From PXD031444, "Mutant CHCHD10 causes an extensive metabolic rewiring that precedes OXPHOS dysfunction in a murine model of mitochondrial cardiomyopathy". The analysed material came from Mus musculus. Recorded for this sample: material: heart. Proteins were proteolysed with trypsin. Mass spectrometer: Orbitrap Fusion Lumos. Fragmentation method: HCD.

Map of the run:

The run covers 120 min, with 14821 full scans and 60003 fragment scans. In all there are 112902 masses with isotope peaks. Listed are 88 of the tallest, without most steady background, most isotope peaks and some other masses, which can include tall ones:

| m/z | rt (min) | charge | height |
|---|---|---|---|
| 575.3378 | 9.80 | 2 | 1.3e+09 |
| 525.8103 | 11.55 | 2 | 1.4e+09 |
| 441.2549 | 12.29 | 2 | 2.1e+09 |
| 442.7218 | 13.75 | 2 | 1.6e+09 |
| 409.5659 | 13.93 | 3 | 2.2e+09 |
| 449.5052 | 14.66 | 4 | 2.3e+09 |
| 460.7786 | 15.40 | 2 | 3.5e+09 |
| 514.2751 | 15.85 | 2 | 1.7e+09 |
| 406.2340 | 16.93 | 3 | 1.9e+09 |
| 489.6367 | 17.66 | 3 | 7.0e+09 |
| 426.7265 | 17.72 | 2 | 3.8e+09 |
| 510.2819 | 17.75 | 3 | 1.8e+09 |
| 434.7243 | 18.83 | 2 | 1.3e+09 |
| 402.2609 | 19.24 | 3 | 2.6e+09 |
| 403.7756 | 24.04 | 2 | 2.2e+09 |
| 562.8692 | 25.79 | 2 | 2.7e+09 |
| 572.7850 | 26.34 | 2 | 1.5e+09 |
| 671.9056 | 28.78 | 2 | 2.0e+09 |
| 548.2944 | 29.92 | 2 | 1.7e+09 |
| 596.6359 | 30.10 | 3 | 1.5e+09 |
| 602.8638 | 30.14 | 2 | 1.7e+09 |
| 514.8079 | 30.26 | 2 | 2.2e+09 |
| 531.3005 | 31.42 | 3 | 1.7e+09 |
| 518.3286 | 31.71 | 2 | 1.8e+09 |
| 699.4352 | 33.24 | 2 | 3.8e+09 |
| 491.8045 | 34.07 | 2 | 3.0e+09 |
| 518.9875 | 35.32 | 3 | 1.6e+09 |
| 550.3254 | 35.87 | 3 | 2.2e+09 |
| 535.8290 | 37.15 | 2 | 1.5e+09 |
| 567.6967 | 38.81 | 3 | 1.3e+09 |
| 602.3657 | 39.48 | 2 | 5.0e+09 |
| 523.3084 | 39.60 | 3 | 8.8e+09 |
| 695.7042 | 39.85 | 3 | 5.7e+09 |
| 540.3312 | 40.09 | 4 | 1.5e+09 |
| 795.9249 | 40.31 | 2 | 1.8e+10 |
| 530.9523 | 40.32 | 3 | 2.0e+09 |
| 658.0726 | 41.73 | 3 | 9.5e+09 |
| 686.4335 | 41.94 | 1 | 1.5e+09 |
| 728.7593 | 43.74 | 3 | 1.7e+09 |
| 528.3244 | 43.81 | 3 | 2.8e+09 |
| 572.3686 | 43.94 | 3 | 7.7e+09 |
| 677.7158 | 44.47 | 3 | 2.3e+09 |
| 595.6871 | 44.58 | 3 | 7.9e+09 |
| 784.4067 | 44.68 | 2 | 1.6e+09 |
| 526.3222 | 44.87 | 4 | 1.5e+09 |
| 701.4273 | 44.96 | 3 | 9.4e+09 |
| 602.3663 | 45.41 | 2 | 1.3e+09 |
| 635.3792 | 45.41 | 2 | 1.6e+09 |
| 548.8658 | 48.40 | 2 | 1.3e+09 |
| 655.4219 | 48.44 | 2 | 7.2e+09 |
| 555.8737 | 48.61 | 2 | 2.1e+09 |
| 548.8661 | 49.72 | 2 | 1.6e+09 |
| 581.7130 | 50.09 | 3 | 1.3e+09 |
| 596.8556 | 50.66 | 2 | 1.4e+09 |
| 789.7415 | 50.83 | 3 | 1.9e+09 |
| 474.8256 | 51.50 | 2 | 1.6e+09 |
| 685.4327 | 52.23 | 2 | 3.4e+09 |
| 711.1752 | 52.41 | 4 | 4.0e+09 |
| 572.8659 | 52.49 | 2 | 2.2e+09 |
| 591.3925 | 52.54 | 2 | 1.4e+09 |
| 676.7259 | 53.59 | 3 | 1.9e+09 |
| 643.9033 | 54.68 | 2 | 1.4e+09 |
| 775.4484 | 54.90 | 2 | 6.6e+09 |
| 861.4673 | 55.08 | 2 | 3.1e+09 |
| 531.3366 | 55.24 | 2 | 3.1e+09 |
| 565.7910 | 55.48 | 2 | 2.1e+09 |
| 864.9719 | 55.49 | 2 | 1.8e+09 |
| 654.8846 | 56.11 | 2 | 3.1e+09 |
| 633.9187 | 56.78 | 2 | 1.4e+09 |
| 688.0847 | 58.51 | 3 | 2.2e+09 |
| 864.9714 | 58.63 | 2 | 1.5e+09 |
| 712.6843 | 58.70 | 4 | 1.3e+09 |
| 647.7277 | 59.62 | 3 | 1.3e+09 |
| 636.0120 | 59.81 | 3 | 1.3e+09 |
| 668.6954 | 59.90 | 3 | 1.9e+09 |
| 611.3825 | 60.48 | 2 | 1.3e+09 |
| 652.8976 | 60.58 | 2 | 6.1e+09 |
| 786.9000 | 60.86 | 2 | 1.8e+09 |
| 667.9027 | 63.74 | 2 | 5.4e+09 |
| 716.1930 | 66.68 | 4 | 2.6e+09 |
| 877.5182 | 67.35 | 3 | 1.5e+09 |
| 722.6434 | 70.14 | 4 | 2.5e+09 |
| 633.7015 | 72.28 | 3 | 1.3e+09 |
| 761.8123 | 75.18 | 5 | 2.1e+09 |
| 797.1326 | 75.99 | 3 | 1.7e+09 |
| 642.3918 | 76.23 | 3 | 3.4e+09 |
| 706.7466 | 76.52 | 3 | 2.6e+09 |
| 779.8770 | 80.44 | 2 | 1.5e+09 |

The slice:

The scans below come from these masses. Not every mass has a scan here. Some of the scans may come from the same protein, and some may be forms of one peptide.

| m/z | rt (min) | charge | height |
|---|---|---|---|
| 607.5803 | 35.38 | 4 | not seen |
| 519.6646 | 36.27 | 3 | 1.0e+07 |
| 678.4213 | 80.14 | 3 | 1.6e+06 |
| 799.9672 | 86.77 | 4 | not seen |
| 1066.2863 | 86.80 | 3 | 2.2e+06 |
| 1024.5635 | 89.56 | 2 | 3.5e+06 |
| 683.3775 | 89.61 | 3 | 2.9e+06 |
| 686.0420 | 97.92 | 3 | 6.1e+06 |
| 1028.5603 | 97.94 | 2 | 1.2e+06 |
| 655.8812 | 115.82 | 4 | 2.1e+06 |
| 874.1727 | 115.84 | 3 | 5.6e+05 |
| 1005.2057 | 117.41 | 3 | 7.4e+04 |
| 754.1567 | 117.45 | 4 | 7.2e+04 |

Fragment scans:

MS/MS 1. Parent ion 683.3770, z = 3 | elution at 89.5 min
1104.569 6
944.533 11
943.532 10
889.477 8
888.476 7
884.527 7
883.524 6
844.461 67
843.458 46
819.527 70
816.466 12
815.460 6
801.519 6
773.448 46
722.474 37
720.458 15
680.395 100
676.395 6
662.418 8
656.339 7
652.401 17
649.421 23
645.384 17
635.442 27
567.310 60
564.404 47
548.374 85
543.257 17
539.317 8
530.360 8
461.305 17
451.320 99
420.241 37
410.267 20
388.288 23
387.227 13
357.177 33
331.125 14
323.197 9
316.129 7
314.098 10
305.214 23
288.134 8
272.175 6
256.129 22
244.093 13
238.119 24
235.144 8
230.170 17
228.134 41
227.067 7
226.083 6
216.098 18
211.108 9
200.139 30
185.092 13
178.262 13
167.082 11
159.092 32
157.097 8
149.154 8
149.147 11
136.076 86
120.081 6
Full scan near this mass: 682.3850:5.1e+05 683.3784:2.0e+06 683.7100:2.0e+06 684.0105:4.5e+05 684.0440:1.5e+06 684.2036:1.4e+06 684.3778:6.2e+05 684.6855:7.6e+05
Annotation:
y1 +K(tmtpro)	451.320
y2 +L	564.404
y3 +A	635.442
y4 +S	722.474
y5 +P	819.527
y5^2	410.267
b2 +NL	228.134
b3 +E	357.177
b4 +W	543.257
b5 +I	656.339
y5-H2O	801.519
b2-NH3	211.108
a2	200.139
int GGT	216.098
int PSA-H2O	238.119
int PSA	256.129
Imm-W	159.092
cleaved tag	305.214
Assignment: NLEWIAGGTWTPSALK(tmtpro)
Match probability: 0.99

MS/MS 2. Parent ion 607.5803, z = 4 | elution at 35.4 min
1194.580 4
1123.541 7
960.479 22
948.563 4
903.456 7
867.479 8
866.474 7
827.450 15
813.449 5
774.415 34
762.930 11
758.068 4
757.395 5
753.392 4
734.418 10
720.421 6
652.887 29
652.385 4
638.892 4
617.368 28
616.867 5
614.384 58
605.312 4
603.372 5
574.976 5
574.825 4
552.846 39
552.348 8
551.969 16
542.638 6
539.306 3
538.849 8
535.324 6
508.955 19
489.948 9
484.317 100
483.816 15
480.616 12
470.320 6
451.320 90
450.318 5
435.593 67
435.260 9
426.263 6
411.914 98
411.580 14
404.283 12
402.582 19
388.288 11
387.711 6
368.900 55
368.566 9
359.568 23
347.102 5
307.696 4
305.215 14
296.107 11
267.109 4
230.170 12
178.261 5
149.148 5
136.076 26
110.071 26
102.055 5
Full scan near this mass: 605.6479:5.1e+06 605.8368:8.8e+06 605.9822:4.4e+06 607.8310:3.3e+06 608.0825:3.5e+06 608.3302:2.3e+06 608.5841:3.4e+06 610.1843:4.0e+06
Annotation:
y1 +K(tmtpro)	451.320
y2 +Y	614.384
y2^2	307.696
y3 +C(cam)	774.415
y3^2	387.711
y4 +E	903.456
y5 +G	960.479
y6 +Y	1123.541
y7 +A	1194.580
b1 +(tmtpro)-V	404.283
b2 +M	535.324
b3^2 +K(tmtpro)	484.317
b4^2 +H	552.846
b4^3	368.900
b5^2 +E	617.368
b5^3	411.914
b6^2 +A	652.887
b6^3	435.593
b7^2 +Y	734.418
b7^3	489.948
b8^2 +G	762.930
b8^3	508.955
b9^2 +E	827.450
b9^3	551.969
b10^3 +C(cam)	605.312
y3-NH3	757.395
int HE	267.109
int GEC(cam)	347.102
Imm-E	102.055
Imm-H	110.071
Imm-Y	136.076
cleaved tag	305.215
Assignment: (tmtpro)-VMK(tmtpro)HEAYGEC(cam)YK(tmtpro)
Match probability: 0.99

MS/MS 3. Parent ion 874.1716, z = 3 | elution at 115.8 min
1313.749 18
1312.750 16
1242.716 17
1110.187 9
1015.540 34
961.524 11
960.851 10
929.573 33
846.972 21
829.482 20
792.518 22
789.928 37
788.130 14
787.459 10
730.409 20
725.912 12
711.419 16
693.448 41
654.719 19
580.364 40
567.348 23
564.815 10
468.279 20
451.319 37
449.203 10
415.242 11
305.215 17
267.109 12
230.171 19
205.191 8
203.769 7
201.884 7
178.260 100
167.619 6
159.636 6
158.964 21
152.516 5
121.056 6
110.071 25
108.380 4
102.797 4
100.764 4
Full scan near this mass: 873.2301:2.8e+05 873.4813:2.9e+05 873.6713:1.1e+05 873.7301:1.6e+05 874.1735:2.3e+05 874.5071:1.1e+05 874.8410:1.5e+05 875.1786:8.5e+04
Annotation:
y1 +K(tmtpro)	451.319
y2 +E	580.364
y3 +L	693.448
y4 +V	792.518
y5 +H	929.573
b1 +(tmtpro)-Y	468.279
b2 +V	567.348
b3 +Y	730.409
b4 +V	829.482
b6 +AD	1015.540
b9 +ILA	1312.750
b11^2 +HE	789.928
int HE	267.109
int YVAD	449.203
Imm-H	110.071
cleaved tag	305.215
b9 M+1	1313.749
Assignment: (tmtpro)-YVYVADILAHEIHVLEK(tmtpro)
Match probability: 0.99

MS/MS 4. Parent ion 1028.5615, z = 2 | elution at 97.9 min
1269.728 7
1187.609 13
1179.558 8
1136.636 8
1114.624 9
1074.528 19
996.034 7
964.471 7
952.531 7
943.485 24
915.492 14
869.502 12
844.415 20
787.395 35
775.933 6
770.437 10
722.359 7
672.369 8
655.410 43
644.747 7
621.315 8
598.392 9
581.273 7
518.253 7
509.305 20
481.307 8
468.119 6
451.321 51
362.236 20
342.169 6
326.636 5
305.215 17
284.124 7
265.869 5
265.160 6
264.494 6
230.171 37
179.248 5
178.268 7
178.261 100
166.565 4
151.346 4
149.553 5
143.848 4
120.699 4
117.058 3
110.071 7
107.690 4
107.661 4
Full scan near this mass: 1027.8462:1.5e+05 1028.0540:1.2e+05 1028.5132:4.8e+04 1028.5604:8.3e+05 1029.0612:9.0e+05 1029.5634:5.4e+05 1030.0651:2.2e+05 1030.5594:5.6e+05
Annotation:
y1 +K(tmtpro)	451.321
y2 +F	598.392
y3 +G	655.410
y4 +D	770.437
y5 +V	869.502
y9	1269.728
b1 +(tmtpro)-G	362.236
b2 +F	509.305
b3 +Y	672.369
b4 +D	787.395
b5 +G	844.415
b6 +V	943.485
b7 +M	1074.528
b8 +L	1187.609
a2	481.307
a6	915.492
cleaved tag	305.215
Assignment: (tmtpro)-GFYDGVMLVDGFK(tmtpro)
Match probability: 0.99

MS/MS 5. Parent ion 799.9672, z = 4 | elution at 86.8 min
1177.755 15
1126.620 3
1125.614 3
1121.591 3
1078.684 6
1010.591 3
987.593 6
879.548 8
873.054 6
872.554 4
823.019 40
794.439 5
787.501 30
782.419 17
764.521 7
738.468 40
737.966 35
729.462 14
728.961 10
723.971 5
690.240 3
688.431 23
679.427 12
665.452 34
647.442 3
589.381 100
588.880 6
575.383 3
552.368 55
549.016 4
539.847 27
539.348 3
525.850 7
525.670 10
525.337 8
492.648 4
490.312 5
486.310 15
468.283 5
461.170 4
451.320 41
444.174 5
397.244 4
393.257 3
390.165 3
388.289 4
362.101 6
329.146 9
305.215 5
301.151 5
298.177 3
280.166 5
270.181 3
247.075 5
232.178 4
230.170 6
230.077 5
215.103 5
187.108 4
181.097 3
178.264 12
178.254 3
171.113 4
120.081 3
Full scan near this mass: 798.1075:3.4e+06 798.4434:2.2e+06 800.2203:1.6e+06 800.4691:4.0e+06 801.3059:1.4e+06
Annotation:
y1 +K(tmtpro)	451.320
y2 +T	552.368
y3 +L	665.452
y4 +V	764.521
y5 +D	879.548
y6 +M	1010.591
y7 +D	1125.614
b3^2 +(tmtpro)-K(tmtpro)QN	490.312
b4 +V	1078.684
b4^2	539.847
b5 +V	1177.755
b5^2	589.381
b7^2 +PT	688.431
b8^2 +V	737.966
b9^2 +V	787.501
b10^2 +A	823.019
b11^2 +V	872.554
y3-H2O	647.442
b7-H2O^2	679.427
b8-H2O^2	728.961
int VA	171.113
int DV-CO	187.108
int DV	215.103
int GGD	230.077
int DM	247.075
int VVA	270.181
int VPT-H2O	280.166
int VPT	298.177
int VGGD	329.146
int DMD	362.101
int VVPT	397.244
int DVDM	461.170
int PTVVA	468.283
cleaved tag	305.215
b8-H2O^2 M+1	729.462
b8^2 M+1	738.468
b11^2 M+1	873.054
y7 M+1	1126.620
Assignment: (tmtpro)-K(tmtpro)QNVVPTVVAVGGDVDMDVLTK(tmtpro)
Match probability: 0.99

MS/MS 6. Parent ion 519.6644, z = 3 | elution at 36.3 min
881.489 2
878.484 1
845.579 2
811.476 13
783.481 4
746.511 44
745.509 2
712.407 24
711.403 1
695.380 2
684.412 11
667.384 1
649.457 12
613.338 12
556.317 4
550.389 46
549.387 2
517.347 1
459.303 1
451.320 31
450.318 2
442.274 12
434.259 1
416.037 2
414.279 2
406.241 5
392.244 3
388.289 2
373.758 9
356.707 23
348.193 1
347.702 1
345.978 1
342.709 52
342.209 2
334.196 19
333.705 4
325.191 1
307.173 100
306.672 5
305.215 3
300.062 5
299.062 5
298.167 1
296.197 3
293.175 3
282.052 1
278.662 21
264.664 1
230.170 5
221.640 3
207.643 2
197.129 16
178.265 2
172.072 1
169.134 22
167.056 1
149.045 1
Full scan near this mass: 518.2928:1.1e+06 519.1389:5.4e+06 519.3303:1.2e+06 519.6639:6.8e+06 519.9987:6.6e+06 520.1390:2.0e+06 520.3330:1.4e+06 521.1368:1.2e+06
Annotation:
y1 +K(tmtpro)	451.320
y2 +V	550.389
y3 +V	649.457
y4 +P	746.511
y4^2	373.758
y5 +V	845.579
b1 +(tmtpro)-H	442.274
b1^2	221.640
b2 +N	556.317
b2^2	278.662
b3 +G	613.338
b3^2	307.173
b4 +V	712.407
b4^2	356.707
b5 +V	811.476
b5^2	406.241
b3-H2O^2	298.167
b4-NH3	695.380
b4-H2O^2	347.702
b4-NH3^2	348.193
a1	414.279
a4	684.412
a5	783.481
int VP-CO	169.134
int NG	172.072
int VP	197.129
int VVP	296.197
cleaved tag	305.215
Assignment: (tmtpro)-HNGVVPVVK(tmtpro)
Match probability: 0.99

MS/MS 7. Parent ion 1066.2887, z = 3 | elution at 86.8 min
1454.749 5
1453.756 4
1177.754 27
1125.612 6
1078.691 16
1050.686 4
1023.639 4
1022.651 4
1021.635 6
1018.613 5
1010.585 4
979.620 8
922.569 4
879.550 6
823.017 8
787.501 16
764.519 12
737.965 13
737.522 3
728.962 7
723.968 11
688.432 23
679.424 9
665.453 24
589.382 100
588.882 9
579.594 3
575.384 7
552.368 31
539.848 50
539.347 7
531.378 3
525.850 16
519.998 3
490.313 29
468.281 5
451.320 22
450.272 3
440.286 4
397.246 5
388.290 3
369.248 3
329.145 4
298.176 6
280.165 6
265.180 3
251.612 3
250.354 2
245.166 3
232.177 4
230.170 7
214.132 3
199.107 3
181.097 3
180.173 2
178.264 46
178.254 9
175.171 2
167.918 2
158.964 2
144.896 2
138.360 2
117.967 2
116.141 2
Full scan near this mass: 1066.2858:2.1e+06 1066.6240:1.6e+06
The same neutral mass as scan 5, in a different charge state and at about the same time. The peaks in common include that scan's b10^2, y1, y2, y3, y4, y5, y6 and y7.
Annotation:
y1 +K(tmtpro)	451.320
y2 +T	552.368
y3 +L	665.453
y4 +V	764.519
y5 +D	879.550
y6 +M	1010.585
y7 +D	1125.612
y11	1453.756
b1 +(tmtpro)-K(tmtpro)	737.522
b3 +QN	979.620
b3^2	490.313
b4 +V	1078.691
b4^2	539.848
b5 +V	1177.754
b5^2	589.382
b7^2 +PT	688.432
b8^2 +V	737.965
b9^2 +V	787.501
b10^2 +A	823.017
b7-H2O^2	679.424
b8-H2O^2	728.962
a4	1050.686
int PT-H2O	181.097
int PT	199.107
int VPT-H2O	280.165
int VPT	298.176
int VGGD	329.145
int VVAV	369.248
int VVPT	397.246
int PTVVA	468.281
y11 M+1	1454.749
Assignment: (tmtpro)-K(tmtpro)QNVVPTVVAVGGDVDMDVLTK(tmtpro)
Match probability: 0.99

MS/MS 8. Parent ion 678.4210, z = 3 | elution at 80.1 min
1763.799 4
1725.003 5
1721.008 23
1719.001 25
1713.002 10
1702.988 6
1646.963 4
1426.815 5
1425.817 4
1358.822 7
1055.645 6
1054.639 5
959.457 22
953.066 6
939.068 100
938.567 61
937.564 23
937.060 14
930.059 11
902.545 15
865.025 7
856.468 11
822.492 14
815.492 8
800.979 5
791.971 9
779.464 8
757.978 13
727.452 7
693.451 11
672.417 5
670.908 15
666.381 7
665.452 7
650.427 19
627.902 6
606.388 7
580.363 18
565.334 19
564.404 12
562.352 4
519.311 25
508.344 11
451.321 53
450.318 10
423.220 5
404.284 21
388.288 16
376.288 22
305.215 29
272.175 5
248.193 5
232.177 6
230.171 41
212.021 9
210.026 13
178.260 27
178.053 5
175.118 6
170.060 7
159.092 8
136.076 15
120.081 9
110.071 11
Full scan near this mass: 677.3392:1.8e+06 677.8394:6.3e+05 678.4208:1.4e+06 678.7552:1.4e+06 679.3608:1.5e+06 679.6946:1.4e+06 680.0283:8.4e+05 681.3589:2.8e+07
Annotation:
y1 +K(tmtpro)	451.321
y2 +E	580.363
y3 +I	693.451
y4 +E	822.492
y5^2 +K(tmtpro)	627.902
y7^2 +FL	757.978
y8^2 +D	815.492
b1 +(tmtpro)-V	404.284
b2 +D	519.311
b3 +F	666.381
b4 +L	779.464
b5^2 +K(tmtpro)	606.388
b6^2 +E	670.908
b7^2 +I	727.452
b8^2 +E	791.971
y2-H2O	562.352
a1	376.288
prec-H2O^3	672.417
Imm-F	120.081
cleaved tag	305.215
Assignment: (tmtpro)-VDFLK(tmtpro)EIEK(tmtpro)
Match probability: 0.99

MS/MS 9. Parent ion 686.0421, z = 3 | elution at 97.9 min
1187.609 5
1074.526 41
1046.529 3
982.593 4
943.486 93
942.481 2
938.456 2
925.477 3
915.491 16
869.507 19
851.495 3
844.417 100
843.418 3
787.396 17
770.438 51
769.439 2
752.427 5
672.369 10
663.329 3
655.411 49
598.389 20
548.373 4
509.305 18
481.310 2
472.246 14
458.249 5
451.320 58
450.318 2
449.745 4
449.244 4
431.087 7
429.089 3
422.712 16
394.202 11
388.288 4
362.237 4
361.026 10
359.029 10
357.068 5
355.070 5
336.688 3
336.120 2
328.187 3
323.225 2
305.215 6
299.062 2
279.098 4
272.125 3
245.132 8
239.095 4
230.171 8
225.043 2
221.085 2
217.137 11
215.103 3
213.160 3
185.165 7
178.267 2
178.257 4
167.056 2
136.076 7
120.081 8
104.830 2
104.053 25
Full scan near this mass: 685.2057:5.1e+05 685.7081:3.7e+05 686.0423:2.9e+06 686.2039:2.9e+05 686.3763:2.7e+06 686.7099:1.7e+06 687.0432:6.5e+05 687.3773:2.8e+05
The same neutral mass as scan 4, in a different charge state and at about the same time. Shared peaks include that scan's b6, b7, b8, y1, y2, y3, y4 and y5.
Annotation:
y1 +K(tmtpro)	451.320
y2 +F	598.389
y3 +G	655.411
y4 +D	770.438
y5 +V	869.507
y6 +L	982.593
b1 +(tmtpro)-G	362.237
b2 +F	509.305
b3 +Y	672.369
b4 +D	787.396
b5 +G	844.417
b6 +V	943.486
b7 +M	1074.526
b8 +L	1187.609
y4-H2O	752.427
y5-H2O	851.495
b6-H2O	925.477
a2	481.310
a6	915.491
a7	1046.529
int LV-CO	185.165
int LV	213.160
int VD	215.103
int ML-CO	217.137
int ML	245.132
int DGV	272.125
int YD	279.098
int LVD	328.187
int YDG	336.120
Imm-M	104.053
Imm-F	120.081
Imm-Y	136.076
cleaved tag	305.215
Assignment: (tmtpro)-GFYDGVMLVDGFK(tmtpro)
Match probability: 0.99

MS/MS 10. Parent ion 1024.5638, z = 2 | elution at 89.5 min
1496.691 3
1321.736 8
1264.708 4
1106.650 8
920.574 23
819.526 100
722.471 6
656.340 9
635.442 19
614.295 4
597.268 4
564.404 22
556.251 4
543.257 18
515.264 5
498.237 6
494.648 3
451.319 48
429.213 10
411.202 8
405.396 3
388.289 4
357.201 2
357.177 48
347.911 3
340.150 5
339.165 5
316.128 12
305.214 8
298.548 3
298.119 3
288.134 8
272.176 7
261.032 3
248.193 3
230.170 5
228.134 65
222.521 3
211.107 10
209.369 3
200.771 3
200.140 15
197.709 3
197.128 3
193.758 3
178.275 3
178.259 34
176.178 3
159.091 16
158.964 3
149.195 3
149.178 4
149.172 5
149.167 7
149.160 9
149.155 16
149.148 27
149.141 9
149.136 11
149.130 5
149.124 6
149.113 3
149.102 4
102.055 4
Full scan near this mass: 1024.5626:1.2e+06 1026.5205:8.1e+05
The same neutral mass as scan 1, at another charge and at about the same time. Recurring here: scan 1's b3, b4, b5, y1, y2, y3, y4 and y5.
Annotation:
y1 +K(tmtpro)	451.319
y2 +L	564.404
y3 +A	635.442
y4 +S	722.471
y5 +P	819.526
y6 +T	920.574
y7 +W	1106.650
y10 +GGT	1321.736
b2 +NL	228.134
b3 +E	357.177
b4 +W	543.257
b5 +I	656.340
b2-NH3	211.107
b3-H2O	339.165
b3-NH3	340.150
a2	200.140
a4	515.264
int TW	288.134
int EW-H2O	298.119
int EW	316.128
int LEW-H2O	411.202
int LEW	429.213
Imm-E	102.055
Imm-W	159.091
cleaved tag	305.214
Assignment: NLEWIAGGTWTPSALK(tmtpro)
Match probability: 0.99

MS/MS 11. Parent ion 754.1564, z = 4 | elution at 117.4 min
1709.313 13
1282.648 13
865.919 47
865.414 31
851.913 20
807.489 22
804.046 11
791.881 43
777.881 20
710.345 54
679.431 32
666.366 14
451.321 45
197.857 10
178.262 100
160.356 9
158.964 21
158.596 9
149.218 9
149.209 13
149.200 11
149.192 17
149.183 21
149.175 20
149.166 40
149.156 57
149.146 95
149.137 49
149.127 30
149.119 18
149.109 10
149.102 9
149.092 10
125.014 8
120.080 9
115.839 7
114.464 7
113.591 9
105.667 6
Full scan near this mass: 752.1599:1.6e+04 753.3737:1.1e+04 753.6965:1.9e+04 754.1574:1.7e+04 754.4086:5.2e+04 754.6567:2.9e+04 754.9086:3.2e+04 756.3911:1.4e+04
Annotation:
y1 +K(tmtpro)	451.321
y3 +DL	679.431
y4 +Q	807.489
b9^2	710.345
b10^2 +Y	791.881
b11^2 +F	865.414
Imm-F	120.080
b11^2 M+1	865.919
Assignment: (tmtpro)-FSEAEHWLDYFPPLAVQDLK(tmtpro)
Match probability: 0.90

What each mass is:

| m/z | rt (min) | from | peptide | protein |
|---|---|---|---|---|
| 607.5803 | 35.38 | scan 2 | (tmtpro)-VMK(tmtpro)HEAYGEC(cam)YK(tmtpro) | Col6a2 |
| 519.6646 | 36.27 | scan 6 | (tmtpro)-HNGVVPVVK(tmtpro) | Lars1 |
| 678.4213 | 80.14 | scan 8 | (tmtpro)-VDFLK(tmtpro)EIEK(tmtpro) | Lars1 |
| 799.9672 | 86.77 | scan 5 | (tmtpro)-K(tmtpro)QNVVPTVVAVGGDVDMDVLTK(tmtpro) | Col6a2 |
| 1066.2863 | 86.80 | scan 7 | (tmtpro)-K(tmtpro)QNVVPTVVAVGGDVDMDVLTK(tmtpro) | Col6a2 |
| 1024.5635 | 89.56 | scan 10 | NLEWIAGGTWTPSALK(tmtpro) | Col6a2 |
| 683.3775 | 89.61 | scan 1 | NLEWIAGGTWTPSALK(tmtpro) | Col6a2 |
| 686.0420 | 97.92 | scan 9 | (tmtpro)-GFYDGVMLVDGFK(tmtpro) | Lars1 |
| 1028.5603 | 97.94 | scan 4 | (tmtpro)-GFYDGVMLVDGFK(tmtpro) | Lars1 |
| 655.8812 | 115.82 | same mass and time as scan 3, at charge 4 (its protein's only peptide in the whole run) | (tmtpro)-YVYVADILAHEIHVLEK(tmtpro) | Pon2 (rests on one peptide) |
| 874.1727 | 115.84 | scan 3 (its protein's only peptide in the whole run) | (tmtpro)-YVYVADILAHEIHVLEK(tmtpro) | Pon2 (rests on one peptide) |
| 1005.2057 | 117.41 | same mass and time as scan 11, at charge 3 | (tmtpro)-FSEAEHWLDYFPPLAVQDLK(tmtpro) | Lars1 |
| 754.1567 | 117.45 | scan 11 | (tmtpro)-FSEAEHWLDYFPPLAVQDLK(tmtpro) | Lars1 |

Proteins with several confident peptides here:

- Scans 1, 2, 5, 7 and 10: 3 peptides of Collagen alpha-2(VI) chain (Col6a2, Q02788). These scans cover residues 252-263, 708-723 and 981-1002 of its 1034 residues.
- Scans 4, 6, 8, 9 and 11: 4 peptides of Leucine--tRNA ligase, cytoplasmic (Lars1, Q8BMJ2). These scans cover residues 10-18, 176-195, 344-352 and 473-485 of its 1178 residues.